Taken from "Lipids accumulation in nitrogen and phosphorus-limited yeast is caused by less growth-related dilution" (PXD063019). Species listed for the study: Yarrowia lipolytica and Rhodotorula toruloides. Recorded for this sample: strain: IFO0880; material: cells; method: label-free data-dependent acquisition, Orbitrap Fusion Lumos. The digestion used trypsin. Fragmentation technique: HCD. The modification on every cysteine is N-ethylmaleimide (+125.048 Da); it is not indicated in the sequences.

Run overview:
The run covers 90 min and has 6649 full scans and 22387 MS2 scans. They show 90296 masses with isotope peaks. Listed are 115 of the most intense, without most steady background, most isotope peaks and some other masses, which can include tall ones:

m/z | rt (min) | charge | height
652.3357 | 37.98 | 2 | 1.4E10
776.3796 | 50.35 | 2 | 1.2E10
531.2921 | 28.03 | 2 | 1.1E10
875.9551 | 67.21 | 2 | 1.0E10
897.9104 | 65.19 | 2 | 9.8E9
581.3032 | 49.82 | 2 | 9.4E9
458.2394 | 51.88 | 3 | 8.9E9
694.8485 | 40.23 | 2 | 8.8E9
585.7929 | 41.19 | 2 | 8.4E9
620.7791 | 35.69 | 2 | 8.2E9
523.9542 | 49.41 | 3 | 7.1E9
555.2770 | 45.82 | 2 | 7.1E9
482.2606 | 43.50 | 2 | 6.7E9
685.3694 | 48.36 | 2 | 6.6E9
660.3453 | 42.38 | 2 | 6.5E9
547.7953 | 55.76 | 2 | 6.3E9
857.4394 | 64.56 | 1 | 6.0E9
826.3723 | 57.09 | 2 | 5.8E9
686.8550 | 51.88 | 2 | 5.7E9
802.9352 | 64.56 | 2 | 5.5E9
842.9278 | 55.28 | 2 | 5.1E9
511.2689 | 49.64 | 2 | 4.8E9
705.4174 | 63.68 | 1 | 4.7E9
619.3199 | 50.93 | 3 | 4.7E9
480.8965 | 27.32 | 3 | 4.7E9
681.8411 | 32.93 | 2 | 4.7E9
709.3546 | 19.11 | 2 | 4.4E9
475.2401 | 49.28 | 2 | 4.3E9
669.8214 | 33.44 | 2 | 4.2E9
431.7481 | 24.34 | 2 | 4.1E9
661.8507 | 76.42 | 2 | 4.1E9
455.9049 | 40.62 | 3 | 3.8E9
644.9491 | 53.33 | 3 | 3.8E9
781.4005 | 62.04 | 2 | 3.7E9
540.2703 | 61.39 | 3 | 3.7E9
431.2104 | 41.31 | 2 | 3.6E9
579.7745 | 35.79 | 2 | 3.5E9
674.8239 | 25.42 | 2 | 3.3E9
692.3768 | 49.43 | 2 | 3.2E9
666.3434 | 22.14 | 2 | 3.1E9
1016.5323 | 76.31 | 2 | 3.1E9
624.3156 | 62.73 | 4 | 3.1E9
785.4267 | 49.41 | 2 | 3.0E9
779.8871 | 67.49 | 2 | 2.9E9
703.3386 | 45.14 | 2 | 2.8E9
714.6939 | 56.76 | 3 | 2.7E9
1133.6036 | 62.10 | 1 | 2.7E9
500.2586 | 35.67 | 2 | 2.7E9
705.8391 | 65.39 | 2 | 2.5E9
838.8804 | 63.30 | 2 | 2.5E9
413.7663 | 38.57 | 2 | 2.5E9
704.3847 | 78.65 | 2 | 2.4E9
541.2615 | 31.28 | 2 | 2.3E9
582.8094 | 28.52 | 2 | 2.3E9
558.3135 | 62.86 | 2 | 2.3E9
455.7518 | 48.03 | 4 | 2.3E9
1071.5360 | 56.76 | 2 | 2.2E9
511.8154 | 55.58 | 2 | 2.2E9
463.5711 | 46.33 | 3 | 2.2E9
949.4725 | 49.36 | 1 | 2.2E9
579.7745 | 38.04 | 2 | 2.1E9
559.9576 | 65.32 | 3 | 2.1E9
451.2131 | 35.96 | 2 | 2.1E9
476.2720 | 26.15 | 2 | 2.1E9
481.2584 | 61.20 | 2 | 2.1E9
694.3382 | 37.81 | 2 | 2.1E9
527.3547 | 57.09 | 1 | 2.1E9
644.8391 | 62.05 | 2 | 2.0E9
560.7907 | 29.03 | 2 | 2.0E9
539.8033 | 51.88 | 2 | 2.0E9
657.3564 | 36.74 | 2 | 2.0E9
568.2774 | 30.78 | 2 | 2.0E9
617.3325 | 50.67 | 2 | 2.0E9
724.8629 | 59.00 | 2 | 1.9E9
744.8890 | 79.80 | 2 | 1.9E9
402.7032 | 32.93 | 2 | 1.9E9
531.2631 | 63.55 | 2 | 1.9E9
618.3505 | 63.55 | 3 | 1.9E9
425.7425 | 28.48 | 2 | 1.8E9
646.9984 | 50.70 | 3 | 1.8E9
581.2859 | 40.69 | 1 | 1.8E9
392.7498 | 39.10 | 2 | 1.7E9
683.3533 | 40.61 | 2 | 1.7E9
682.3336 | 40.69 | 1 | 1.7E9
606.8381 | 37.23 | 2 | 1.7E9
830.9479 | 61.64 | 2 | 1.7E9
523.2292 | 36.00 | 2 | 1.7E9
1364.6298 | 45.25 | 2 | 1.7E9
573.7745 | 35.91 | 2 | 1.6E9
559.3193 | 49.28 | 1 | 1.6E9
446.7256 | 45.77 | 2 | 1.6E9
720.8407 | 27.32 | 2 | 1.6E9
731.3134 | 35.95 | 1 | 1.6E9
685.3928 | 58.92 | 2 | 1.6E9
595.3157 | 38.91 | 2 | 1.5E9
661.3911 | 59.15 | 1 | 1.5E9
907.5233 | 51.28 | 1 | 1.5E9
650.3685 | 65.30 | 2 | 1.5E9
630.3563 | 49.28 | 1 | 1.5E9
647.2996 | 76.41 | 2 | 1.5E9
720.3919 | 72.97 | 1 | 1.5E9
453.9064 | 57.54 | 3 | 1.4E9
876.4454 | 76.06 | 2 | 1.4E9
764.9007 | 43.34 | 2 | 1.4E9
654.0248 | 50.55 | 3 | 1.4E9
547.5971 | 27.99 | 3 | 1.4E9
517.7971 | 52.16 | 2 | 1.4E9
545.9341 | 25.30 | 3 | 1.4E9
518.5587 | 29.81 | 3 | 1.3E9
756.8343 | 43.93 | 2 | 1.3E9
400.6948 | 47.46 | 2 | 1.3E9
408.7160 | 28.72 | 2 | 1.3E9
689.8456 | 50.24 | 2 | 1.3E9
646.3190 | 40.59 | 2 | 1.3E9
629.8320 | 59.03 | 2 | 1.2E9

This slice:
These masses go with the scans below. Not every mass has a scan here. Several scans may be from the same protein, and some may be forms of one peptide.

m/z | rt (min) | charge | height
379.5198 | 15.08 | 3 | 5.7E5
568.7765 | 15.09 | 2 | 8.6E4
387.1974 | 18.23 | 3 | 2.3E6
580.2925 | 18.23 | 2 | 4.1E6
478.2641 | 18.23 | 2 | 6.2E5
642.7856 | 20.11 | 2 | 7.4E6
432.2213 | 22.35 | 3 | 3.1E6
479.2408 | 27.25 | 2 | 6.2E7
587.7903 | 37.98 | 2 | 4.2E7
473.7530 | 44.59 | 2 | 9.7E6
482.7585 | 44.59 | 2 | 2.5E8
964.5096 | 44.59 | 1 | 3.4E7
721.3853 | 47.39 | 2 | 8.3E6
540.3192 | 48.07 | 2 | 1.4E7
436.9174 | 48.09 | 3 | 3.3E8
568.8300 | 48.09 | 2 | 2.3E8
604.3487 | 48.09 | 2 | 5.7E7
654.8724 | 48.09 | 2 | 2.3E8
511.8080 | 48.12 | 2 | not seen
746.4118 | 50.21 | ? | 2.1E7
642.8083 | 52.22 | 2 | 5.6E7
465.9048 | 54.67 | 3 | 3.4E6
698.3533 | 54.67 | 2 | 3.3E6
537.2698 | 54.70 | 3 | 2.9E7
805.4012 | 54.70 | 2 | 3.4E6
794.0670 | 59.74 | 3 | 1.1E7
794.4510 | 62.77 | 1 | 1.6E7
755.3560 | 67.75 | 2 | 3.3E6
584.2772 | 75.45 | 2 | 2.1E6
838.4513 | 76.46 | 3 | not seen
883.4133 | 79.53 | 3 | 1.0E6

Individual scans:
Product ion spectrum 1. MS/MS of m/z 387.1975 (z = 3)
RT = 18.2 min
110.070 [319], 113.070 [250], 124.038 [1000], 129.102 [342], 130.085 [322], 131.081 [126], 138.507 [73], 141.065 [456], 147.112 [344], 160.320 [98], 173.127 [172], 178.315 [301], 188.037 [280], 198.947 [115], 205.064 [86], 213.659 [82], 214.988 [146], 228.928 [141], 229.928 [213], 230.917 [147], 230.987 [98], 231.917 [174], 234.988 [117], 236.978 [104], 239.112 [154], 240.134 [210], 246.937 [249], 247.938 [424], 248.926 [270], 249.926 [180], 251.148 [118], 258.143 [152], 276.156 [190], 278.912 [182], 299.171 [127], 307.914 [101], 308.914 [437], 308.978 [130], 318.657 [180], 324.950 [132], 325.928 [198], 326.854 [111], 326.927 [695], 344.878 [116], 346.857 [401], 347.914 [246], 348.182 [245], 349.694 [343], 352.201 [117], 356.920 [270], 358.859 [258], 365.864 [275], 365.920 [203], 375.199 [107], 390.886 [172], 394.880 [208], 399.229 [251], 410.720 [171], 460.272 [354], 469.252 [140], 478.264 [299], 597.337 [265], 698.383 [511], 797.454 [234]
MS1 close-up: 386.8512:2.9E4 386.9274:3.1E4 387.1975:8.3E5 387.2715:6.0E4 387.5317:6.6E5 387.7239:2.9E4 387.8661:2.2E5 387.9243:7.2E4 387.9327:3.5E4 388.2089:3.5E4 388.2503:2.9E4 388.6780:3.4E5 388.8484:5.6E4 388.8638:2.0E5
Leading candidate: GM[Oxidation]GTVTHIAEK (99%)
Fragment matches: 110.070 -> imm. H, 129.102 -> y1-H2O, 130.085 -> y1-NH3, 141.065 -> b2-CH4SO, 147.112 -> y1, 205.064 -> b2, 258.143 -> y2-H2O, 276.156 -> y2, 299.171 -> y5 2+, 349.694 -> y6 2+, 365.864 -> parent-CH4SO 3+, 399.229 -> y7 2+, 460.272 -> y4, 469.252 -> y9-H2O 2+, 478.264 -> y9 2+, 597.337 -> y5, 698.383 -> y6, 797.454 -> y7

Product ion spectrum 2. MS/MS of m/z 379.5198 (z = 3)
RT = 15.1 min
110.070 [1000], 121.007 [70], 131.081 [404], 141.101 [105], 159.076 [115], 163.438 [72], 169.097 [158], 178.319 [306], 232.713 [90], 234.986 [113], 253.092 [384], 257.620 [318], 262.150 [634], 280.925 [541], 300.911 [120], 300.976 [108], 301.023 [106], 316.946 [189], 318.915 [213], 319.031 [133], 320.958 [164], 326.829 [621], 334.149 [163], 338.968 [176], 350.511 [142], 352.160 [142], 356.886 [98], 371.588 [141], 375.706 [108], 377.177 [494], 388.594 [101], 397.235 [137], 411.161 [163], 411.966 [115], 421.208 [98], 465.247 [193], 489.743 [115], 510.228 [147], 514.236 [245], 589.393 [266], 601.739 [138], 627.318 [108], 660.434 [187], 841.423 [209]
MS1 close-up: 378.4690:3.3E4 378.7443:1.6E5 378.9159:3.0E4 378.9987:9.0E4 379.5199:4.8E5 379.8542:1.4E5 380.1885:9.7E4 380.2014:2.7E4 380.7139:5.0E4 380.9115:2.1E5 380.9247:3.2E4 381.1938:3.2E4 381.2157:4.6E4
Leading candidate: SAHDVLHDSR (99%)
Fragment matches: 110.070 -> imm. H, 131.081 -> a2, 159.076 -> b2, 253.092 -> int(HD), 257.620 -> y4 2+, 262.150 -> y2, 326.829 -> y8 3+, 350.511 -> y9 3+, 352.160 -> int(HDV), 377.177 -> y3, 411.161 -> b4, 421.208 -> y7 2+, 465.247 -> int(HDVL), 489.743 -> y8 2+, 510.228 -> b5, 514.236 -> y4, 627.318 -> y5, 841.423 -> y7

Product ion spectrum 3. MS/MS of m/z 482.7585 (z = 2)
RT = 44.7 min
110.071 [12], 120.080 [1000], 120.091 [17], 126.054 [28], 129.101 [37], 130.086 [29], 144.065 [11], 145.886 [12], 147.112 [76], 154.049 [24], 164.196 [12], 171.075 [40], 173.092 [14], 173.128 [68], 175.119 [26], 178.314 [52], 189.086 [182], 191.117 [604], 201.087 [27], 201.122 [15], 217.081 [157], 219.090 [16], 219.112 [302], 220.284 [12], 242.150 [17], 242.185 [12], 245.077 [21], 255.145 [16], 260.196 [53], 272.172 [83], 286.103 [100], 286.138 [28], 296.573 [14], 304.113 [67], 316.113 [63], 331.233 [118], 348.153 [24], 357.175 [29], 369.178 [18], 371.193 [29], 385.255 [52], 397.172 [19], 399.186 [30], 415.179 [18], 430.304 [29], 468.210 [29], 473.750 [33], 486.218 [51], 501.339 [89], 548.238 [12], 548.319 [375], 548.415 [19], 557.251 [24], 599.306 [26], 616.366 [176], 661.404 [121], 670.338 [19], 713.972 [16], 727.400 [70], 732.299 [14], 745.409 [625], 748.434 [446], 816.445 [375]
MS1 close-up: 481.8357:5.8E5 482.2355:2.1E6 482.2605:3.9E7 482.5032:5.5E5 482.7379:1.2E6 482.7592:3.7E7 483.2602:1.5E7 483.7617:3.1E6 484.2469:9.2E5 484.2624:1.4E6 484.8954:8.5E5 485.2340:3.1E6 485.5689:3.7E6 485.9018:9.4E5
Leading candidate: SESIYIPR (99%)
Fragment matches: 175.119 -> y1, 189.086 -> a2, 217.081 -> b2, 255.145 -> y2-NH3, 272.172 -> y2, 286.103 -> b3-H2O, 304.113 -> b3, 385.255 -> y3, 399.186 -> b4-H2O, 473.750 -> parent-H2O 2+, 548.319 -> y4, 661.404 -> y5, 748.434 -> y6

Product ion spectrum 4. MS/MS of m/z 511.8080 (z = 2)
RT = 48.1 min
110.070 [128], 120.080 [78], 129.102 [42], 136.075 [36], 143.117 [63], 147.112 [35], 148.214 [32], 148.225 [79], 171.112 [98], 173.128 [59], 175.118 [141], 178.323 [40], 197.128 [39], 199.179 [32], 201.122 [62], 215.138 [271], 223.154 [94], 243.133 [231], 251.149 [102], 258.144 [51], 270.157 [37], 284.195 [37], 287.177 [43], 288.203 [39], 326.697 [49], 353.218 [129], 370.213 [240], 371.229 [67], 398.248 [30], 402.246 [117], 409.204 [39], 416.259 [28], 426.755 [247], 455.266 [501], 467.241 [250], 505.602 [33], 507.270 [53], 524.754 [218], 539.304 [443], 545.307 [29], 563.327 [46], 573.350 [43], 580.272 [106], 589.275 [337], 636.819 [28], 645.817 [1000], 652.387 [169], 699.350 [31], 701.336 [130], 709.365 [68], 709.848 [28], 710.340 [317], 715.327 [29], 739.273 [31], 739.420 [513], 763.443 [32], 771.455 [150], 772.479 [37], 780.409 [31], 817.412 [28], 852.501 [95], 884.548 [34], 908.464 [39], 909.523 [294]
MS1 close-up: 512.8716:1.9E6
Leading candidate: IGLSIHNIR (99%)
Fragment matches: 110.070 -> imm. H, 143.117 -> a2, 171.112 -> b2, 173.128 -> int(LS-CO), 175.118 -> y1, 201.122 -> int(LS), 223.154 -> int(IH-CO), 251.149 -> int(IH), 258.144 -> int(GLS), 270.157 -> y4 2+, 284.195 -> b3, 288.203 -> y2, 326.697 -> y5 2+, 353.218 -> b4-H2O, 370.213 -> y6 2+, 371.229 -> b4, 402.246 -> y3, 426.755 -> y7 2+, 455.266 -> y8 2+, 539.304 -> y4, 652.387 -> y5, 739.420 -> y6, 852.501 -> y7, 909.523 -> y8

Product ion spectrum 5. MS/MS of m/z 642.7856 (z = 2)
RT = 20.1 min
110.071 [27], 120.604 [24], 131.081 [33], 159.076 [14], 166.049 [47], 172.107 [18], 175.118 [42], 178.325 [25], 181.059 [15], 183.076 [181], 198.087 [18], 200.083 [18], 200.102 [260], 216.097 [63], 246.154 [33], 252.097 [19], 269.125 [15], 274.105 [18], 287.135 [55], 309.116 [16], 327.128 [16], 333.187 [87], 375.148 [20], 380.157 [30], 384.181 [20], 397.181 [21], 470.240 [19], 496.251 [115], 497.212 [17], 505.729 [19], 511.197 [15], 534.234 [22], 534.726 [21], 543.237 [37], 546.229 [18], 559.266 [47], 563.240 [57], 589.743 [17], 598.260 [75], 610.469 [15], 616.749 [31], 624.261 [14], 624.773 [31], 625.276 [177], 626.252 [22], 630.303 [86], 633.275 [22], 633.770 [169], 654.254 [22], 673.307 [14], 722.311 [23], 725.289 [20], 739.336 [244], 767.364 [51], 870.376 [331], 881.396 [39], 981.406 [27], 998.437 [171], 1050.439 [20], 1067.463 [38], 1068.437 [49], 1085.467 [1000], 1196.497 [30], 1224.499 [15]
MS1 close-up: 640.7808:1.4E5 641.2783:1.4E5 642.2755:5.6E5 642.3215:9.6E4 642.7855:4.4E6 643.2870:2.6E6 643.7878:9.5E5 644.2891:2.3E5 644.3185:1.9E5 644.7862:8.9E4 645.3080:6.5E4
Leading candidate: AQSQMNEYSAR (99%)
Fragment matches: 172.107 -> a2, 175.118 -> y1, 183.076 -> b2-NH3, 198.087 -> int(QS-H2O), 200.102 -> b2, 216.097 -> int(QS), 246.154 -> y2, 269.125 -> b3-H2O, 287.135 -> b3, 333.187 -> y3, 397.181 -> b4-H2O, 496.251 -> y4, 534.234 -> y9-H2O 2+, 534.726 -> y9-NH3 2+, 543.237 -> y9 2+, 546.229 -> b5, 598.260 -> y10-H2O 2+, 722.311 -> y6-NH3, 739.336 -> y6, 870.376 -> y7, 981.406 -> y8-NH3, 998.437 -> y8, 1067.463 -> y9-H2O, 1068.437 -> y9-NH3, 1085.467 -> y9, 1196.497 -> y10-NH3
Probable co-eluting peptide: SADENHAGVCR (2+), giving 159.076 -> b2, 274.105 -> b3, 559.266 -> y4, 630.303 -> y5, 725.289 -> b7, 767.364 -> y6

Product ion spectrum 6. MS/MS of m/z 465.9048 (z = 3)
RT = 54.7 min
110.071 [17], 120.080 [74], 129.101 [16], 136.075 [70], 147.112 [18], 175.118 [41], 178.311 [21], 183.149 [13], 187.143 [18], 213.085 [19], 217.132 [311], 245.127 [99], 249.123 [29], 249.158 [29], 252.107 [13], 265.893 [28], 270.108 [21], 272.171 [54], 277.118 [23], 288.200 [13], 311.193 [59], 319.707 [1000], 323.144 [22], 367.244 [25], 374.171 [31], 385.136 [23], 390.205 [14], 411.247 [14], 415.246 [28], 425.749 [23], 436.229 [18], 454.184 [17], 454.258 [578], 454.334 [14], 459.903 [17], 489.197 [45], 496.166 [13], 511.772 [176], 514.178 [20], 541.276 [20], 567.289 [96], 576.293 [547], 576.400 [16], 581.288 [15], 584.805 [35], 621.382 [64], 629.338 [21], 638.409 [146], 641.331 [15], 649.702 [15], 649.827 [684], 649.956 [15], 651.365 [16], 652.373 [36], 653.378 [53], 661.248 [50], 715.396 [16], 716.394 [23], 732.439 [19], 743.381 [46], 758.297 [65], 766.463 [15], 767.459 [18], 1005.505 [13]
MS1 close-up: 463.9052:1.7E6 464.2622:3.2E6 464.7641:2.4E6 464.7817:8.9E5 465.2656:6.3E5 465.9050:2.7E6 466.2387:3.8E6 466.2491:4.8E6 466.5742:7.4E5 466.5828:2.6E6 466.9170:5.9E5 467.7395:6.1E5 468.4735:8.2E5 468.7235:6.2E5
Leading candidate: PFEDGPDPIRPR (99%)
Fragment matches: 120.080 -> imm. F, 175.118 -> y1, 213.085 -> int(PD), 217.132 -> a2, 245.127 -> b2, 249.123 -> int(FE-CO), 270.108 -> int(DGP), 272.171 -> y2, 277.118 -> int(FE), 311.193 -> y5-NH3 2+, 319.707 -> y5 2+, 367.244 -> int(PIR), 374.171 -> b3, 385.136 -> int(DGPD), 411.247 -> y3-NH3, 425.749 -> y7 2+, 454.258 -> y8 2+, 459.903 -> parent-H2O 3+, 489.197 -> b4, 511.772 -> y9 2+, 567.289 -> y10-H2O 2+, 576.293 -> y10 2+, 621.382 -> y5-NH3, 638.409 -> y5, 649.827 -> y11 2+, 758.297 -> b7, 1005.505 -> y9-NH3

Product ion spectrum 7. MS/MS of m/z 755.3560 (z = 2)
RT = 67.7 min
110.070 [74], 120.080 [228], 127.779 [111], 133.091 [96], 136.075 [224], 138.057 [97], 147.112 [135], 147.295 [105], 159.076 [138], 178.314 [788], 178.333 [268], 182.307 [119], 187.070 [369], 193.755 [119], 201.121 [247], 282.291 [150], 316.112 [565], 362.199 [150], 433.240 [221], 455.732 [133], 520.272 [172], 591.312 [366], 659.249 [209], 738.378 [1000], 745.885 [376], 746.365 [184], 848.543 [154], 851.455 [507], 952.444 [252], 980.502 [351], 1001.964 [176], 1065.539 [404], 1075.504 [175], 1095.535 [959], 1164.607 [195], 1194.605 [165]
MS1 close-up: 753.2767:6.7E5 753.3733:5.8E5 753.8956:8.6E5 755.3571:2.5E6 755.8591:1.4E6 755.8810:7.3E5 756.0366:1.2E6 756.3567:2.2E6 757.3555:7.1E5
Leading candidate: ADEVDEIFASAASGK (99%)
Fragment matches: 120.080 -> imm. F, 147.112 -> y1, 159.076 -> a2, 187.070 -> b2, 316.112 -> b3, 362.199 -> y4, 433.240 -> y5, 520.272 -> y6, 591.312 -> y7, 659.249 -> b6, 738.378 -> y8, 746.365 -> parent-H2O 2+, 851.455 -> y9, 980.502 -> y10, 1095.535 -> y11, 1194.605 -> y12

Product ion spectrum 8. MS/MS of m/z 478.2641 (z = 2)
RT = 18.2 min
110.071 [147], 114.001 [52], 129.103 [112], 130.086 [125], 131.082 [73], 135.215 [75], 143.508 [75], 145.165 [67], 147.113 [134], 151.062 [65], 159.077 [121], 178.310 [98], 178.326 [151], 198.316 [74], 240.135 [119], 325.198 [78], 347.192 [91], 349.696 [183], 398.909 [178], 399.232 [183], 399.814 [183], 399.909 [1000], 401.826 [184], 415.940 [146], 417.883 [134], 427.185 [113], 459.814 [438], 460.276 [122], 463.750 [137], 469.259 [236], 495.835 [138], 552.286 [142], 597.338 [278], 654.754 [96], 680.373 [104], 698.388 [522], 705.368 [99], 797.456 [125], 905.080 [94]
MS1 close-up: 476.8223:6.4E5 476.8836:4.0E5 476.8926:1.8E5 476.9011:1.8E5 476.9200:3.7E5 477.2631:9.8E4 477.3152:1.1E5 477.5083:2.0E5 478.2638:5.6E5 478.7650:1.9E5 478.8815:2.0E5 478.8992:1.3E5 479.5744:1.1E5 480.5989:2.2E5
Against scan 1, this peptide measures about 204.06 Da lighter. The two peak together, so the shorter may have broken off the longer in the ion source. The peaks in common include that scan's y1, y4, y5, y6, y6 2+, y7 and y7 2+.
Leading candidate: GTVTHIAEK (99%)
Fragment matches: 110.071 -> imm. H, 129.103 -> y1-H2O, 130.086 -> y1-NH3, 131.082 -> a2, 147.113 -> y1, 159.077 -> b2, 240.135 -> b3-H2O, 347.192 -> y3, 349.696 -> y6 2+, 399.232 -> y7 2+, 460.276 -> y4, 469.259 -> parent-H2O 2+, 597.338 -> y5, 680.373 -> b7, 698.388 -> y6, 797.456 -> y7

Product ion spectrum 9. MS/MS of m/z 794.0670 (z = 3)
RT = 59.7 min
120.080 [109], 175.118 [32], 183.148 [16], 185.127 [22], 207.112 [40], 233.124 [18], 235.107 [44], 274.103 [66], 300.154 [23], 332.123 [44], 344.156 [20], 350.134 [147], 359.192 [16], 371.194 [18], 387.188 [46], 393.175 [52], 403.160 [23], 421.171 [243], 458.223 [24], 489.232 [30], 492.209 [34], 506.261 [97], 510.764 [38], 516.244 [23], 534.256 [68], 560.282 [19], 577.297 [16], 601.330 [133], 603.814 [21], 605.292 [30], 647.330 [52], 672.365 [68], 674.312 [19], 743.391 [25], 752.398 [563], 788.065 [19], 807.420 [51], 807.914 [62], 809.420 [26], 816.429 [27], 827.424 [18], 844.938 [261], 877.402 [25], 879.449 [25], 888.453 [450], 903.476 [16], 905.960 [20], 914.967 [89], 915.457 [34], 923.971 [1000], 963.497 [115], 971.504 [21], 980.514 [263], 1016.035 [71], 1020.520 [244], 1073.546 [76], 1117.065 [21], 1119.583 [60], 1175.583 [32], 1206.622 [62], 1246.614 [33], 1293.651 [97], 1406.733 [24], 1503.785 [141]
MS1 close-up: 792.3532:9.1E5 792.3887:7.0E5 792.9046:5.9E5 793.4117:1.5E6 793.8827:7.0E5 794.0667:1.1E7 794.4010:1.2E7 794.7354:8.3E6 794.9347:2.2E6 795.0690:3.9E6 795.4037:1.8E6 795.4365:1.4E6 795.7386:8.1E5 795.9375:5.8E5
Leading candidate: FSDAIASGQPLSSVGPGHAPSLER (99%)
Fragment matches: 120.080 -> imm. F, 175.118 -> y1, 185.127 -> int(AI), 207.112 -> a2, 235.107 -> b2, 274.103 -> int(SDA), 300.154 -> int(DAI), 332.123 -> b3-H2O, 344.156 -> int(ASGQ), 350.134 -> b3, 371.194 -> int(DAIA), 387.188 -> int(SDAI), 393.175 -> a4, 403.160 -> b4-H2O, 421.171 -> b4, 506.261 -> a5, 510.764 -> y10 2+, 516.244 -> b5-H2O, 534.256 -> b5, 577.297 -> a6, 601.330 -> y5, 603.814 -> y12 2+, 605.292 -> b6, 647.330 -> y13 2+, 672.365 -> y6, 674.312 -> b7-H2O, 743.391 -> y15-H2O 2+, 752.398 -> y15 2+, 788.065 -> parent-H2O 3+, 807.420 -> y16-H2O 2+, 807.914 -> y16-NH3 2+, 809.420 -> y7, 816.429 -> y16 2+, 844.938 -> y17 2+, 877.402 -> b9, 879.449 -> y18-H2O 2+, 888.453 -> y18 2+, 914.967 -> y19-H2O 2+, 915.457 -> y19-NH3 2+, 923.971 -> y19 2+, 963.497 -> y9, 971.504 -> y20-H2O 2+, 980.514 -> y20 2+, 1016.035 -> y21 2+, 1020.520 -> y10, 1073.546 -> y22 2+, 1117.065 -> y23 2+, 1119.583 -> y11, 1206.622 -> y12, 1293.651 -> y13, 1406.733 -> y14, 1503.785 -> y15

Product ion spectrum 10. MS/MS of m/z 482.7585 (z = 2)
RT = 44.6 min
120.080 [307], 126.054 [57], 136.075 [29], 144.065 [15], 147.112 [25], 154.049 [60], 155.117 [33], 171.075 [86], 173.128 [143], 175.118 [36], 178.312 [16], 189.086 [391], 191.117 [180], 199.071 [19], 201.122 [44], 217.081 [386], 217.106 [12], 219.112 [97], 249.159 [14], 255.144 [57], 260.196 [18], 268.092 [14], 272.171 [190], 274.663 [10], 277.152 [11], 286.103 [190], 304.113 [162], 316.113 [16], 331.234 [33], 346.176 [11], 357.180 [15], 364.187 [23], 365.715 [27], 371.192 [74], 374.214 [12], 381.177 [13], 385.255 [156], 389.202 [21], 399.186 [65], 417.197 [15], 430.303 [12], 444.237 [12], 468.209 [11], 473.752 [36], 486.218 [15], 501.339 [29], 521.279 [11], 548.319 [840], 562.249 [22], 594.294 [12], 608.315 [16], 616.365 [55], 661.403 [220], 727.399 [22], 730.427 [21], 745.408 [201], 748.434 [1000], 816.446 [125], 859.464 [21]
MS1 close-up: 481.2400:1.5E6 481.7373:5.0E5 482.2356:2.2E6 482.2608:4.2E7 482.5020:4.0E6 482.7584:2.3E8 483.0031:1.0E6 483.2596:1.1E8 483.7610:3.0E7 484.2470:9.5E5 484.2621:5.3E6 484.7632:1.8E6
The same precursor as scan 3 and at about the same time. The peaks in common include that scan's b2, b3, y1, y2, y3, y4, y5 and y6.
Leading candidate: SESIYIPR (99%)
Fragment matches: 136.075 -> imm. Y, 173.128 -> int(SI-CO), 175.118 -> y1, 189.086 -> a2, 199.071 -> b2-H2O, 201.122 -> int(SI), 217.081 -> b2, 249.159 -> int(IY-CO), 255.144 -> y2-NH3, 272.171 -> y2, 274.663 -> y4 2+, 277.152 -> int(IY), 286.103 -> b3-H2O, 304.113 -> b3, 346.176 -> int(SIY-H2O), 364.187 -> int(SIY), 365.715 -> y6-H2O 2+, 385.255 -> y3, 389.202 -> a4, 399.186 -> b4-H2O, 417.197 -> b4, 473.752 -> parent-H2O 2+, 548.319 -> y4, 562.249 -> b5-H2O, 661.403 -> y5, 730.427 -> y6-H2O, 748.434 -> y6, 859.464 -> y7-H2O

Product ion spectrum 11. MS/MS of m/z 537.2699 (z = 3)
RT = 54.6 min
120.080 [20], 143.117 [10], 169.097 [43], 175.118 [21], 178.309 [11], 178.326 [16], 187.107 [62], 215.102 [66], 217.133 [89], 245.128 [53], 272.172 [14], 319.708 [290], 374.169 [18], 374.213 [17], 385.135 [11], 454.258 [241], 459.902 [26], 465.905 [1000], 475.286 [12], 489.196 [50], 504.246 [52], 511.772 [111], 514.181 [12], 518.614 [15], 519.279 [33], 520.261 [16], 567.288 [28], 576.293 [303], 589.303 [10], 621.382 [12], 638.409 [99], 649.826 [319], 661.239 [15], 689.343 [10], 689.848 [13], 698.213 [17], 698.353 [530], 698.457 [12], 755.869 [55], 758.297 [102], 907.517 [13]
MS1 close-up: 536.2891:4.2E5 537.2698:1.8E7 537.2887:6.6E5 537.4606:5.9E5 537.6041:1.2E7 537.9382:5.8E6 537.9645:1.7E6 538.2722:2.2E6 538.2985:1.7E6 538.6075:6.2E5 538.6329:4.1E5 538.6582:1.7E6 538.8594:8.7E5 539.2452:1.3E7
Against scan 6, the neutral mass is about 214.10 Da heavier. The peaks in common include scan 6's y1, y2, y5, y5 2+, y8 2+, y9 2+, y10 2+ and y11 2+.
Leading candidate: VDPFEDGPDPIRPR (99%)
Fragment matches: 120.080 -> imm. F, 175.118 -> y1, 187.107 -> a2, 215.102 -> b2, 217.133 -> int(PF-CO), 245.128 -> int(PF), 272.172 -> y2, 319.708 -> y5 2+, 374.169 -> int(PFE), 385.135 -> int(DGPD), 454.258 -> y8 2+, 465.905 -> y12 3+, 489.196 -> int(DPFE), 504.246 -> y13 3+, 511.772 -> y9 2+, 567.288 -> y10-H2O 2+, 576.293 -> y10 2+, 621.382 -> y5-NH3, 638.409 -> y5, 649.826 -> y11 2+, 689.343 -> y12-H2O 2+, 689.848 -> y12-H2O 2+ isotope, 698.353 -> y12 2+, 755.869 -> y13 2+, 907.517 -> y8

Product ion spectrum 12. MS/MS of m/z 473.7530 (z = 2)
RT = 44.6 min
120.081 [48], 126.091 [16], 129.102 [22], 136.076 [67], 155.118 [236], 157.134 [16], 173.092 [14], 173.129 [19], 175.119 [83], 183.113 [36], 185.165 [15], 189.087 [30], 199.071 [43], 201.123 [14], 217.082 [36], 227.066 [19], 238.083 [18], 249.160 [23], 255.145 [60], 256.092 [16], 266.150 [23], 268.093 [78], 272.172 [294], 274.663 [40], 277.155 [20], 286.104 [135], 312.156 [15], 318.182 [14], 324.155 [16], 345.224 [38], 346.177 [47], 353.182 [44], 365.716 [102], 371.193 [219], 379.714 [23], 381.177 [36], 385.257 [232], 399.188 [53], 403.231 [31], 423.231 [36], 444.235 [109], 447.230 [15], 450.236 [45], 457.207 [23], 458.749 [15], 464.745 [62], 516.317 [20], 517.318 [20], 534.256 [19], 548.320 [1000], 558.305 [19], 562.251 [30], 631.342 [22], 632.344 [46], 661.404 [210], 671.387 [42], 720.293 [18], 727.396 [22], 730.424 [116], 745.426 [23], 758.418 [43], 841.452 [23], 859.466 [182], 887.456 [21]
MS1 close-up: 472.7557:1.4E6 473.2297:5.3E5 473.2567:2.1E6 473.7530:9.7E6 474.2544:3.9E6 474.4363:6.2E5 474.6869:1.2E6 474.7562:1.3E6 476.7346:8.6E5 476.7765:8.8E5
Against scan 3, this peptide measures about 18.01 Da lighter. The peaks in common include scan 3's b2, y1, y2, y3, y4 and y5. Moved by the same mass: that scan's b3 to 286.104, y6 to 730.424.
Leading candidate: SES[Dehydrated]IYIPR (90%)
Fragment matches: 136.076 -> imm. Y, 155.118 -> int(S[Dehydrated]I-CO), 175.119 -> y1, 183.113 -> int(S[Dehydrated]I), 189.087 -> a2, 199.071 -> b2-H2O, 217.082 -> b2, 249.160 -> int(IY-CO), 255.145 -> y2-NH3, 266.150 -> y4-NH3 2+, 268.093 -> b3-H2O, 272.172 -> y2, 274.663 -> y4 2+, 277.155 -> int(IY), 286.104 -> b3, 312.156 -> int(ES[Dehydrated]I), 346.177 -> int(S[Dehydrated]IY), 365.716 -> y6 2+, 371.193 -> a4, 381.177 -> b4-H2O, 385.257 -> y3, 399.188 -> b4, 464.745 -> parent-H2O 2+, 534.256 -> a5, 548.320 -> y4, 562.251 -> b5, 661.404 -> y5, 730.424 -> y6, 841.452 -> y7-H2O, 859.466 -> y7

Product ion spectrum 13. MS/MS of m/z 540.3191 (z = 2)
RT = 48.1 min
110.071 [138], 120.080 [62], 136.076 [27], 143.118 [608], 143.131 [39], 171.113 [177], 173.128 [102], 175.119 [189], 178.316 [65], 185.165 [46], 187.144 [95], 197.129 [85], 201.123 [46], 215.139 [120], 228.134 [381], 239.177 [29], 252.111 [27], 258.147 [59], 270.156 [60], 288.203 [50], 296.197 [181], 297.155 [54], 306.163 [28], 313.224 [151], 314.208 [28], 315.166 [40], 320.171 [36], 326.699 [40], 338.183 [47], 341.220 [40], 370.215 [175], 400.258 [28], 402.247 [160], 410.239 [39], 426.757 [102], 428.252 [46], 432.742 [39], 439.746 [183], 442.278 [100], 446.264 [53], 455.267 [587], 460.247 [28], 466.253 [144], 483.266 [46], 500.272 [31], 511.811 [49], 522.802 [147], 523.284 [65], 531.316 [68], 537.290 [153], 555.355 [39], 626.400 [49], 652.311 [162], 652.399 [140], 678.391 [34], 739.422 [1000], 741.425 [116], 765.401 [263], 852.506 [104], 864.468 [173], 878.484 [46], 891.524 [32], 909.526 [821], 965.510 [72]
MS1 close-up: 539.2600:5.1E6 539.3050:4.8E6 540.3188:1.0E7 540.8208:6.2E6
Against scan 4, the neutral mass is about 57.02 Da heavier. The peaks in common include that scan's y5, y5 2+, y6, y6 2+, y7, y7 2+, y8 and y8 2+. Shifted by that mass: scan 4's b2 to 228.134 (b3 here), b3 to 341.220 (b4 here), b4 to 428.252 (b5 here).
Leading candidate: GIGLSIHNIR (99%)
Fragment matches: 110.071 -> imm. H, 143.118 -> a2, 171.113 -> b2, 173.128 -> int(LS-CO), 175.119 -> y1, 201.123 -> int(LS), 228.134 -> b3, 252.111 -> int(HN), 258.147 -> int(GLS), 288.203 -> y2, 296.197 -> int(LSI-H2O), 313.224 -> a4, 314.208 -> int(LSI), 320.171 -> int(SIH-H2O), 326.699 -> y5 2+, 338.183 -> int(SIH), 341.220 -> b4, 370.215 -> y6 2+, 400.258 -> a5, 402.247 -> y3, 410.239 -> b5-H2O, 426.757 -> y7 2+, 428.252 -> b5, 446.264 -> y8-H2O 2+, 455.267 -> y8 2+, 511.811 -> y9 2+, 531.316 -> parent-H2O 2+, 652.399 -> y5, 678.391 -> b7, 739.422 -> y6, 852.506 -> y7, 891.524 -> y8-H2O, 909.526 -> y8

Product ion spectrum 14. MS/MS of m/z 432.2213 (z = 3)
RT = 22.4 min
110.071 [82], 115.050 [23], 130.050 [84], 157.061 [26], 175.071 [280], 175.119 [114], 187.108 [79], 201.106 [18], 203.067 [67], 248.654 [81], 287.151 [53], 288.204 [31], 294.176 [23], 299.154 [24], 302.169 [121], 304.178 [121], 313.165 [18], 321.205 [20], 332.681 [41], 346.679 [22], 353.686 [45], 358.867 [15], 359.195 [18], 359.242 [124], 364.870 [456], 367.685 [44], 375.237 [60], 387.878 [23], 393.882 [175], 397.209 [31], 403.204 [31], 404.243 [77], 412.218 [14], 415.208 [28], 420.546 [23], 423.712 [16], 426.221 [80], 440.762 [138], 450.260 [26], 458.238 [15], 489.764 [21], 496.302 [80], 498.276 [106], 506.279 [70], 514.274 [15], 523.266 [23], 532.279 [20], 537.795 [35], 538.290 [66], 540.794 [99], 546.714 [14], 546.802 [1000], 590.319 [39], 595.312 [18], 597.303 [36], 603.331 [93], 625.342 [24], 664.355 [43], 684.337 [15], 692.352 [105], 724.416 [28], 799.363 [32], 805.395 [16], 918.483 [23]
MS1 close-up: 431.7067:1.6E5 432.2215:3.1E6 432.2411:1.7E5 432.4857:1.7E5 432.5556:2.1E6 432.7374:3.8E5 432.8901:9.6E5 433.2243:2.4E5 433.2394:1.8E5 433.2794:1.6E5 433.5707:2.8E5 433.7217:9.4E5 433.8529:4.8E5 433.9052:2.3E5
Leading candidate: DSPDRVEHAIR (99%)
Fragment matches: 110.071 -> imm. H, 175.071 -> a2, 175.119 -> y1, 203.067 -> b2, 248.654 -> y4 2+, 288.204 -> y2, 359.242 -> y3, 364.870 -> y9 3+, 393.882 -> y10 3+, 426.221 -> parent-H2O 3+, 440.762 -> y7 2+, 489.764 -> y8-NH3 2+, 496.302 -> y4, 498.276 -> y8 2+, 537.795 -> y9-H2O 2+, 538.290 -> y9-NH3 2+, 546.802 -> y9 2+, 590.319 -> y10 2+, 597.303 -> int(PDRVE), 625.342 -> y5, 724.416 -> y6, 799.363 -> b7

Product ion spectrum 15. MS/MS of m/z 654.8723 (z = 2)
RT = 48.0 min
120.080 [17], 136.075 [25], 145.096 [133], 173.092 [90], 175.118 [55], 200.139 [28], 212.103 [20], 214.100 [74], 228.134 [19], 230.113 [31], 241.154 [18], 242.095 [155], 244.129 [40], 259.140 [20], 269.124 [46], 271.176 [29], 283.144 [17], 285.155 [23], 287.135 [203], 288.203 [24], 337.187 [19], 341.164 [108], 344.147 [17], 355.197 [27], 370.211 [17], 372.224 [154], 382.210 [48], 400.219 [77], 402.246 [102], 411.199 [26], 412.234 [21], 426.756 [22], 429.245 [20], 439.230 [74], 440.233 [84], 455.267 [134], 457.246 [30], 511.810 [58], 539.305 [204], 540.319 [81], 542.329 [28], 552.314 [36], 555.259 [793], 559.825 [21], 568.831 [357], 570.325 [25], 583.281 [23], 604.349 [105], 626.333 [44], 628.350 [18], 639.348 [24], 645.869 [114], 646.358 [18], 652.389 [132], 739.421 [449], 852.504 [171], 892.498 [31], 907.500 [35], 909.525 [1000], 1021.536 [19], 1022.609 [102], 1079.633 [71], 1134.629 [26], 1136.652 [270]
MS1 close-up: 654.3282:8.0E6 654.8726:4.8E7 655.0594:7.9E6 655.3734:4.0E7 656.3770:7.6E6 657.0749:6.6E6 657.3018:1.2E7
Relative to scan 13, this peptide measures about 229.11 Da heavier. The two peak together, so the shorter may have broken off the longer in the ion source. The peaks in common include scan 13's y5, y6, y6 2+, y7, y7 2+, y8, y8 2+ and y9 2+. Moved by the same mass: that scan's b2 to 400.219 (b5 here), b4 to 570.325 (b7 here), b7 to 907.500 (b10 here).
Leading candidate: TAGGIGLSIHNIR (99%)
Fragment matches: 145.096 -> a2, 173.092 -> b2, 175.118 -> y1, 200.139 -> int(NI-CO), 212.103 -> b3-H2O, 228.134 -> int(NI), 230.113 -> b3, 259.140 -> a4, 269.124 -> b4-H2O, 271.176 -> y2-NH3, 285.155 -> int(GGIG), 287.135 -> b4, 288.203 -> y2, 370.211 -> y6 2+, 372.224 -> a5, 382.210 -> b5-H2O, 400.219 -> b5, 402.246 -> y3, 426.756 -> y7 2+, 439.230 -> b6-H2O, 455.267 -> y8 2+, 511.810 -> y9 2+, 539.305 -> y4, 540.319 -> y10 2+, 542.329 -> a7, 552.314 -> b7-H2O, 559.825 -> y11-H2O 2+, 568.831 -> y11 2+, 570.325 -> b7, 604.349 -> y12 2+, 639.348 -> b8-H2O, 645.869 -> parent-H2O 2+, 646.358 -> parent-NH3 2+, 652.389 -> y5, 739.421 -> y6, 852.504 -> y7, 892.498 -> y8-NH3, 907.500 -> b10, 909.525 -> y8, 1021.536 -> b11, 1022.609 -> y9, 1079.633 -> y10, 1134.629 -> b12, 1136.652 -> y11

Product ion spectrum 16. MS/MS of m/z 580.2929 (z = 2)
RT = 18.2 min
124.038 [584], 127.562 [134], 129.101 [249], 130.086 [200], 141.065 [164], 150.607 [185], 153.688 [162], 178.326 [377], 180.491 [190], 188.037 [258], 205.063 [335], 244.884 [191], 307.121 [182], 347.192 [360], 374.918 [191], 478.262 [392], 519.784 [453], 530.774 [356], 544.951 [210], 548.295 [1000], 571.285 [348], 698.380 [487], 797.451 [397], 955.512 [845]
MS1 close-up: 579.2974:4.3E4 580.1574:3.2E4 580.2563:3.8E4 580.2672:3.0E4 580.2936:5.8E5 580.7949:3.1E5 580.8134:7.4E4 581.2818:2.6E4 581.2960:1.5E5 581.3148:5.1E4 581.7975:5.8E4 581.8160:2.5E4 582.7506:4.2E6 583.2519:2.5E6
The same neutral mass as scan 1, in a different charge state and at about the same time. Recurring here: scan 1's b2, y6, y7 and y9 2+.
Leading candidate: GM[Oxidation]GTVTHIAEK (90%)
Fragment matches: 129.101 -> y1-H2O, 130.086 -> y1-NH3, 141.065 -> b2-CH4SO, 205.063 -> b2, 347.192 -> y3, 478.262 -> y9 2+, 548.295 -> parent-CH4SO 2+, 571.285 -> parent-H2O 2+, 698.380 -> y6, 797.451 -> y7, 955.512 -> y9

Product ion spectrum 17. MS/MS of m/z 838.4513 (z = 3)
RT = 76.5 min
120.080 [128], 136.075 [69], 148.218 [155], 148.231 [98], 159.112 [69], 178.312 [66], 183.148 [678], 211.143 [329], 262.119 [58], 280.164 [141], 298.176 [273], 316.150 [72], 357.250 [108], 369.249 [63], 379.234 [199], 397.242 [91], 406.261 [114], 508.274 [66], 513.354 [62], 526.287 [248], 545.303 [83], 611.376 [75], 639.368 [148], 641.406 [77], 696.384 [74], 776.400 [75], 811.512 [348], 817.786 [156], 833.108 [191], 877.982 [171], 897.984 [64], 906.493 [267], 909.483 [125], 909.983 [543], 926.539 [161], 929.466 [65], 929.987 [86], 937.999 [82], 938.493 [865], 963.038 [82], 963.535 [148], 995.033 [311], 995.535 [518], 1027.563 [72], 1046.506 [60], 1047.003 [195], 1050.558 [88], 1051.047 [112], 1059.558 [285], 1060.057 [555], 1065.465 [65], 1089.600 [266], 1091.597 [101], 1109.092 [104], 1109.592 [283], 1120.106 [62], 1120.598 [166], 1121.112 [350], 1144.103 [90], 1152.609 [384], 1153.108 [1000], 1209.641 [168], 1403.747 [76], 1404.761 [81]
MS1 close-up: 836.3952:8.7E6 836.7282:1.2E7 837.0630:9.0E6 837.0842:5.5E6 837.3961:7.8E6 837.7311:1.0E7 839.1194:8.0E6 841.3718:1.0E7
Leading candidate: PLSVELGPGLM[Oxidation]SNIYDGIQRPLK (95%); or PLSVELGP[Oxidation]GLMSNIYDGIQRPLK (5%)
Positional isomers that this scan does not fully resolve.
Fragment matches (best match): 136.075 -> imm. Y, 183.148 -> a2, 211.143 -> b2, 280.164 -> b3-H2O, 298.176 -> b3, 316.150 -> int(SVE), 357.250 -> y3, 369.249 -> a4, 379.234 -> b4-H2O, 397.242 -> b4, 406.261 -> y7 2+, 508.274 -> b5-H2O, 513.354 -> y4, 526.287 -> b5, 545.303 -> y9 2+, 611.376 -> a6, 639.368 -> b6, 641.406 -> y5, 696.384 -> b7, 811.512 -> y7, 909.483 -> y16 2+, 926.539 -> y8, 929.466 -> y17-NH3 2+, 937.999 -> y17 2+, 963.535 -> b10, 1050.558 -> y19-NH3 2+, 1089.600 -> y9, 1403.747 -> y12, 1404.761 -> y12 isotope

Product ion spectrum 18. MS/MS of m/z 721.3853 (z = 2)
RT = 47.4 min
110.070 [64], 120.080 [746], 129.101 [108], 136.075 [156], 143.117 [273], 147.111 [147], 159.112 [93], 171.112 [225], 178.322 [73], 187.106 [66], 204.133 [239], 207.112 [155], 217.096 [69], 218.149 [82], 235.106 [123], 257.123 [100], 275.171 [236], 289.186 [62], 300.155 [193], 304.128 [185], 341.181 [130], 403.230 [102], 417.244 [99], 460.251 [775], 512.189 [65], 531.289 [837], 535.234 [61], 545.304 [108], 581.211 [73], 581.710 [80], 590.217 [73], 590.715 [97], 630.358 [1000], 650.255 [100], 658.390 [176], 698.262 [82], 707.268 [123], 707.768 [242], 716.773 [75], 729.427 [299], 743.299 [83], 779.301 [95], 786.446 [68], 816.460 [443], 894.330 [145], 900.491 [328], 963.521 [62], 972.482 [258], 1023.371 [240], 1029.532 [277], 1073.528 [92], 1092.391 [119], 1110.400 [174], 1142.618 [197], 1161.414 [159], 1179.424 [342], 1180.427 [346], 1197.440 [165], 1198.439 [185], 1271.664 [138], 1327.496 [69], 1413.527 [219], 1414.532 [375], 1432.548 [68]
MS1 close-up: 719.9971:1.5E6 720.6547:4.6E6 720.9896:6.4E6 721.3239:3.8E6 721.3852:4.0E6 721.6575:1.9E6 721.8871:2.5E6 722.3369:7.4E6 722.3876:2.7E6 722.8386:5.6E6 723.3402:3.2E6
Leading candidate: AVELENQLQQAAK (99%)
Fragment matches: 129.101 -> y1-H2O, 143.117 -> a2, 147.111 -> y1, 171.112 -> b2, 218.149 -> y2, 289.186 -> y3, 300.155 -> b3, 417.244 -> y4, 545.304 -> y5, 658.390 -> y6, 786.446 -> y7, 900.491 -> y8, 1029.532 -> y9, 1142.618 -> y10, 1271.664 -> y11

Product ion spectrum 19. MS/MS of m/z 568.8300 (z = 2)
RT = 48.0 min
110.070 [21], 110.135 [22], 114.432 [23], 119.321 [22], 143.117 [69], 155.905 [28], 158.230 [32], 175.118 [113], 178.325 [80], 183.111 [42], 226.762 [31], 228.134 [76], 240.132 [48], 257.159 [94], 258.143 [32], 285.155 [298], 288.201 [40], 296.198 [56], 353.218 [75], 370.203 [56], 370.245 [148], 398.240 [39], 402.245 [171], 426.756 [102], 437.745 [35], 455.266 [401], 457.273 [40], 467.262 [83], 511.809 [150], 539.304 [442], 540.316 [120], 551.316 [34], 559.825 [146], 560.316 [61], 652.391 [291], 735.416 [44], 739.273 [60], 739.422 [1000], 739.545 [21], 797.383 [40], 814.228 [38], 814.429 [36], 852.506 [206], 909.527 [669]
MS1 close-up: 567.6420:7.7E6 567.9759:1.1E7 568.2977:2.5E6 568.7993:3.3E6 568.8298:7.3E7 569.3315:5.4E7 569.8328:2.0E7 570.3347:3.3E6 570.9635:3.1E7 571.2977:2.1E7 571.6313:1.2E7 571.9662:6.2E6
Against scan 13, this peptide measures about 57.02 Da heavier. The two peak together, so the shorter may have broken off the longer in the ion source. Shared peaks include scan 13's y3, y5, y6, y7, y7 2+, y8, y8 2+ and y9 2+. Moved by the same mass: scan 13's b2 to 228.134 (b3 here), b3 to 285.155 (b4 here), b4 to 398.240 (b5 here), b7 to 735.416 (b8 here).
Leading candidate: GGIGLSIHNIR (99%)
Fragment matches: 110.070 -> imm. H, 175.118 -> y1, 228.134 -> b3, 240.132 -> int(GLS-H2O), 257.159 -> a4, 258.143 -> int(GLS), 285.155 -> b4, 288.201 -> y2, 370.245 -> a5, 398.240 -> b5, 402.245 -> y3, 426.756 -> y7 2+, 455.266 -> y8 2+, 467.262 -> b6-H2O, 511.809 -> y9 2+, 539.304 -> y4, 540.316 -> y10 2+, 559.825 -> parent-H2O 2+, 560.316 -> parent-NH3 2+, 652.391 -> y5, 735.416 -> b8, 739.422 -> y6, 852.506 -> y7, 909.527 -> y8

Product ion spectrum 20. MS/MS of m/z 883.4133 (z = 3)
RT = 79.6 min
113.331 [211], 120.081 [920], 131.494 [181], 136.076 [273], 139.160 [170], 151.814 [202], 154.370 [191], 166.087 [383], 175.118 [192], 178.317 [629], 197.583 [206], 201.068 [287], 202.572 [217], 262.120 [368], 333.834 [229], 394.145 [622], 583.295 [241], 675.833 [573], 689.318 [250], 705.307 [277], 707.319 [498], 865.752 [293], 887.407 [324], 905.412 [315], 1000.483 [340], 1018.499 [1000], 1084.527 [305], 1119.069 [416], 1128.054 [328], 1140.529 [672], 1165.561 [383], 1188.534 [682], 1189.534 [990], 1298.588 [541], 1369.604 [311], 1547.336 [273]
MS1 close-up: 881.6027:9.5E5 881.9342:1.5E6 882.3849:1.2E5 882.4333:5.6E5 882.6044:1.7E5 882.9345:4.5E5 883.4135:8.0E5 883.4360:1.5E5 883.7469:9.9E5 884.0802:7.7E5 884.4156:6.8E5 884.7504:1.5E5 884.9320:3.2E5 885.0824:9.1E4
Leading candidate: YFTHASPTLFNAGTPHPQLSSCF (90%)
Fragment matches: 120.081 -> imm. F, 136.076 -> imm. Y, 166.087 -> y1, 262.120 -> int(FN), 394.145 -> y2, 583.295 -> b10 2+, 675.833 -> b12 2+, 707.319 -> b6, 887.407 -> b8-H2O, 905.412 -> b8, 1000.483 -> b9-H2O, 1018.499 -> b9, 1084.527 -> b20 2+, 1128.054 -> b21 2+, 1140.529 -> y9, 1165.561 -> b10, 1298.588 -> y11, 1369.604 -> y12

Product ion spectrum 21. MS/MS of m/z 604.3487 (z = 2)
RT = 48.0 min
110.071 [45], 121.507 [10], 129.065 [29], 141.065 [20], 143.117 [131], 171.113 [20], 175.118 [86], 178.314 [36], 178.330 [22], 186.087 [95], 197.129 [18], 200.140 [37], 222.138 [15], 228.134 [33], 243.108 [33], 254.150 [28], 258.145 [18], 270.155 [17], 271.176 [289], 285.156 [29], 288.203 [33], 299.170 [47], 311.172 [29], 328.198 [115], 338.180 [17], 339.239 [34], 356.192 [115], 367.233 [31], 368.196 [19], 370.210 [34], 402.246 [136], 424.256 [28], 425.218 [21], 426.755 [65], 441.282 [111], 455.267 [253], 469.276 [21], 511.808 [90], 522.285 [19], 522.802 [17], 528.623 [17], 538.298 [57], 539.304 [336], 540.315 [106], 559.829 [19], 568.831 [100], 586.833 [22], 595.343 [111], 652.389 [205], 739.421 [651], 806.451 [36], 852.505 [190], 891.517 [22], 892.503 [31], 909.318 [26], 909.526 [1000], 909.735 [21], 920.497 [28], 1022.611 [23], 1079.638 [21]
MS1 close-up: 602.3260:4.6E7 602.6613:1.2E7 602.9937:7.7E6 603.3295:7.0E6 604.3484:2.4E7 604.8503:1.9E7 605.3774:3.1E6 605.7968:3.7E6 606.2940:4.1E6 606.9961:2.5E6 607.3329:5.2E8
Compared with scan 19, this peptide measures about 71.04 Da heavier. The two peak together, so the shorter may have broken off the longer in the ion source. Recurring here: scan 19's y5, y6, y7, y7 2+, y8, y8 2+, y9 2+ and y10 2+. Shifted by that mass: scan 19's b3 to 299.170 (b4 here), b4 to 356.192 (b5 here), b5 to 469.276 (b6 here), b8 to 806.451 (b9 here).
Leading candidate: AGGIGLSIHNIR (99%)
Fragment matches: 110.071 -> imm. H, 129.065 -> b2, 143.117 -> int(GI-CO), 171.113 -> int(GI), 175.118 -> y1, 186.087 -> b3, 200.140 -> int(NI-CO), 228.134 -> int(NI), 258.145 -> int(GLS), 271.176 -> y2-NH3, 285.156 -> int(GGIG), 288.203 -> y2, 299.170 -> b4, 328.198 -> a5, 338.180 -> b5-H2O, 356.192 -> b5, 370.210 -> y6 2+, 402.246 -> y3, 426.755 -> y7 2+, 441.282 -> a6, 455.267 -> y8 2+, 469.276 -> b6, 511.808 -> y9 2+, 538.298 -> b7-H2O, 539.304 -> y4, 540.315 -> y10 2+, 559.829 -> y11-H2O 2+, 568.831 -> y11 2+, 595.343 -> parent-H2O 2+, 652.389 -> y5, 739.421 -> y6, 806.451 -> b9, 852.505 -> y7, 891.517 -> y8-H2O, 892.503 -> y8-NH3, 909.526 -> y8, 920.497 -> b10, 1022.611 -> y9, 1079.638 -> y10

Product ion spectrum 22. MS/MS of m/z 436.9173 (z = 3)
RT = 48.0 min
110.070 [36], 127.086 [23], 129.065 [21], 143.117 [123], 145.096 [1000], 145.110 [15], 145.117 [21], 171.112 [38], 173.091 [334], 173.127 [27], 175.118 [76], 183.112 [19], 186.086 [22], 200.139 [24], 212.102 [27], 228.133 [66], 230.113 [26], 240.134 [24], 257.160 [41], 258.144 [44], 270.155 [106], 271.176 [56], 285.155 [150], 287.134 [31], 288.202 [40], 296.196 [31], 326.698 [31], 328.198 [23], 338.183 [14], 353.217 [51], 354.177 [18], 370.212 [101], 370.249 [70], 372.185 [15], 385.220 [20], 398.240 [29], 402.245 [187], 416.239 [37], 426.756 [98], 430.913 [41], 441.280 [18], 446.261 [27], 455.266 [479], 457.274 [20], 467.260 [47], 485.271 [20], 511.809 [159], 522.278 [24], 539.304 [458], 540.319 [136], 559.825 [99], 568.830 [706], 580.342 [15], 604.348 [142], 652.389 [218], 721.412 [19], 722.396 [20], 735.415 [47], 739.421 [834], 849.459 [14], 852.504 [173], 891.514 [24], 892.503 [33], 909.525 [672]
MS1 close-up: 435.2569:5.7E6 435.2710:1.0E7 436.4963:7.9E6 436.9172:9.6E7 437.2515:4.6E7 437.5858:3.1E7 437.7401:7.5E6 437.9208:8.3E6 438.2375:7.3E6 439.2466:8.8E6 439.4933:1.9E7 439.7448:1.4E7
Same neutral mass as scan 15, at another charge and at about the same time. Shared peaks include scan 15's y7, y7 2+, y8, y8 2+, y9 2+, y10 2+, y11 2+ and y12 2+.
Leading candidate: TAGGIGLSIHNIR (99%)
Fragment matches: 110.070 -> imm. H, 129.065 -> int(AG), 143.117 -> int(GI-CO), 145.096 -> a2, 171.112 -> int(GI), 173.091 -> b2, 175.118 -> y1, 186.086 -> int(AGG), 200.139 -> int(NI-CO), 212.102 -> b3-H2O, 228.133 -> int(NI), 230.113 -> b3, 240.134 -> int(GLS-H2O), 258.144 -> int(GLS), 270.155 -> y4 2+, 271.176 -> y2-NH3, 285.155 -> int(GGIG), 287.134 -> b4, 288.202 -> y2, 326.698 -> y5 2+, 338.183 -> int(SIH), 370.212 -> y6 2+, 385.220 -> y3-NH3, 402.245 -> y3, 426.756 -> y7 2+, 430.913 -> parent-H2O 3+, 446.261 -> y8-H2O 2+, 455.266 -> y8 2+, 511.809 -> y9 2+, 522.278 -> y4-NH3, 539.304 -> y4, 540.319 -> y10 2+, 559.825 -> y11-H2O 2+, 568.830 -> y11 2+, 604.348 -> y12 2+, 652.389 -> y5, 721.412 -> y6-H2O, 722.396 -> y6-NH3, 739.421 -> y6, 852.504 -> y7, 891.514 -> y8-H2O, 892.503 -> y8-NH3, 909.525 -> y8

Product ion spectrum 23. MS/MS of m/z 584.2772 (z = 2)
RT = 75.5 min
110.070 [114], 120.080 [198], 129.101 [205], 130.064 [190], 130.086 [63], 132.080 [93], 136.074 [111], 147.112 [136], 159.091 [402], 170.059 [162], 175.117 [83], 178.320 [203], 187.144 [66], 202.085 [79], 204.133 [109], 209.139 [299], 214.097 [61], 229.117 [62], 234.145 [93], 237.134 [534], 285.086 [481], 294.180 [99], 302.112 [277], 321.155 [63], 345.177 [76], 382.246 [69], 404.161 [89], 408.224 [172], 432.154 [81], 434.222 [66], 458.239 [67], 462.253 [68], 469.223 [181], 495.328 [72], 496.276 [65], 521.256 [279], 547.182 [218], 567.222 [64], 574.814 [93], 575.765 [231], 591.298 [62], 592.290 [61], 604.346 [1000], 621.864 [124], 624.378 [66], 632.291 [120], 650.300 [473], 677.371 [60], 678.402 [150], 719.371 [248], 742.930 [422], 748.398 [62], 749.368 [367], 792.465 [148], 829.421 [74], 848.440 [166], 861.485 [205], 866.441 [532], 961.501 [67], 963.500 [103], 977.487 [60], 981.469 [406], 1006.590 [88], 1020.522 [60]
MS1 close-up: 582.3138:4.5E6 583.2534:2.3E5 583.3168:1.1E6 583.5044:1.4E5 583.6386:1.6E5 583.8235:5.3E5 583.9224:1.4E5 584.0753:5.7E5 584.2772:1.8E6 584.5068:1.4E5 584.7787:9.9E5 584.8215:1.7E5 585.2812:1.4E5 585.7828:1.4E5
Leading candidate: WDFDPVNFK (99%)
Fragment matches: 120.080 -> imm. F, 129.101 -> y1-H2O, 130.086 -> y1-NH3, 147.112 -> y1, 159.091 -> imm. W, 294.180 -> y2, 302.112 -> b2, 408.224 -> y3, 458.239 -> int(PVNF), 575.765 -> parent-NH3 2+, 604.346 -> y5, 719.371 -> y6, 848.440 -> y7-H2O, 866.441 -> y7, 981.469 -> y8

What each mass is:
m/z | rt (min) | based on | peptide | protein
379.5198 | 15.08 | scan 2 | SAHDVLHDSR | Peptidyl-prolyl cis-trans isomerase, cyclophilin-type (A0A511K7E0)
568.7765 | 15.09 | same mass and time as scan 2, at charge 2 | SAHDVLHDSR | Peptidyl-prolyl cis-trans isomerase, cyclophilin-type (A0A511K7E0)
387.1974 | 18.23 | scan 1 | GM[Oxidation]GTVTHIAEK | V-type proton ATPase catalytic subunit A (A0A0K3CE16)
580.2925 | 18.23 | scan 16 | GM[Oxidation]GTVTHIAEK | V-type proton ATPase catalytic subunit A (A0A0K3CE16)
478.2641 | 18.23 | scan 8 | GTVTHIAEK | V-type proton ATPase catalytic subunit A (A0A0K3CE16)
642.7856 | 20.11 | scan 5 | AQSQMNEYSAR | Spindle assembly checkpoint component MAD1 (A0A0K3CC21)
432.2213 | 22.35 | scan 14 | DSPDRVEHAIR | Spindle assembly checkpoint component MAD1 (A0A0K3CC21)
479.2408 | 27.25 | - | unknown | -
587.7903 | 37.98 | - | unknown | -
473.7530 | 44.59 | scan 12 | SES[Dehydrated]IYIPR | V-type proton ATPase catalytic subunit A (A0A0K3CE16)
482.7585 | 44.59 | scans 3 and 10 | SESIYIPR | V-type proton ATPase catalytic subunit A (A0A0K3CE16)
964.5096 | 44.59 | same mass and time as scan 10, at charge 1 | SESIYIPR | V-type proton ATPase catalytic subunit A (A0A0K3CE16)
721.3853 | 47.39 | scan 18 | AVELENQLQQAAK | Spindle assembly checkpoint component MAD1 (A0A0K3CC21)
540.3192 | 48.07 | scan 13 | GIGLSIHNIR | Ribonucleoside-diphosphate reductase (A0A2S9ZXT2)
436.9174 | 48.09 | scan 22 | TAGGIGLSIHNIR | Ribonucleoside-diphosphate reductase (A0A2S9ZXT2)
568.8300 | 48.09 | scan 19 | GGIGLSIHNIR | Ribonucleoside-diphosphate reductase (A0A2S9ZXT2)
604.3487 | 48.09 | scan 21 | AGGIGLSIHNIR | Ribonucleoside-diphosphate reductase (A0A2S9ZXT2)
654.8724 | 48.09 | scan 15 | TAGGIGLSIHNIR | Ribonucleoside-diphosphate reductase (A0A2S9ZXT2)
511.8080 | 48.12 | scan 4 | IGLSIHNIR | Ribonucleoside-diphosphate reductase (A0A2S9ZXT2)
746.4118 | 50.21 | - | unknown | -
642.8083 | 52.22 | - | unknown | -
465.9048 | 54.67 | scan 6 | PFEDGPDPIRPR | Peptidyl-prolyl cis-trans isomerase, cyclophilin-type (A0A511K7E0)
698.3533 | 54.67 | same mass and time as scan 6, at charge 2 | PFEDGPDPIRPR | Peptidyl-prolyl cis-trans isomerase, cyclophilin-type (A0A511K7E0)
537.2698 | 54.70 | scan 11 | VDPFEDGPDPIRPR | Peptidyl-prolyl cis-trans isomerase, cyclophilin-type (A0A511K7E0)
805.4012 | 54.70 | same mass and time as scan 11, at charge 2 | VDPFEDGPDPIRPR | Peptidyl-prolyl cis-trans isomerase, cyclophilin-type (A0A511K7E0)
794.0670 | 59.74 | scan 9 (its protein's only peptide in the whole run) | FSDAIASGQPLSSVGPGHAPSLER | BY PROTMAP: gi|342321075|gb|EGU13013.1| Proteophosphoglycan 5 [Rhodotorula glutinis ATCC 204091] (A0A0K3CBS0) (rests on one peptide)
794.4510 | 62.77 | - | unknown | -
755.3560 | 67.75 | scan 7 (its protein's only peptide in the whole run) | ADEVDEIFASAASGK | Nucleolar protein 9 (A0A0K3CAQ7) (rests on one peptide)
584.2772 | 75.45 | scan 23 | WDFDPVNFK | V-type proton ATPase catalytic subunit A (A0A0K3CE16)
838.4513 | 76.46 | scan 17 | PLSVELGPGLM[Oxidation]SNIYDGIQRPLK (site uncertain) | V-type proton ATPase catalytic subunit A (A0A0K3CE16)
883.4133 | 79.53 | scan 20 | YFTHASPTLFNAGTPHPQLSSCF | Ribonucleoside-diphosphate reductase (A0A2S9ZXT2)

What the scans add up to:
- Scans 1, 3, 8, 10, 12, 16, 17 and 23: 5 peptides of V-type proton ATPase catalytic subunit A (FGENESH: predicted gene_7.230, A0A0K3CE16). These scans cover residues 90-112, 118-125, 138-146 and 177-187 of its 631 residues.
- Scans 2, 6 and 11: 3 peptides of Peptidyl-prolyl cis-trans isomerase, cyclophilin-type (Rt10032_c01g0277, A0A511K7E0). These scans cover residues 164-177 and 236-245 of its 565 residues.
- Scans 4, 13, 15, 19, 20, 21 and 22: 6 peptides of Ribonucleoside-diphosphate reductase (AAT19DRAFT_11290, A0A2S9ZXT2). These scans cover residues 198-220 and 245-257 of its 932 residues.
- Scans 5, 14 and 18: 3 peptides of Spindle assembly checkpoint component MAD1 (FGENESH: predicted gene_3.412, A0A0K3CC21). These scans cover residues 153-163, 429-441 and 613-623 of its 802 residues.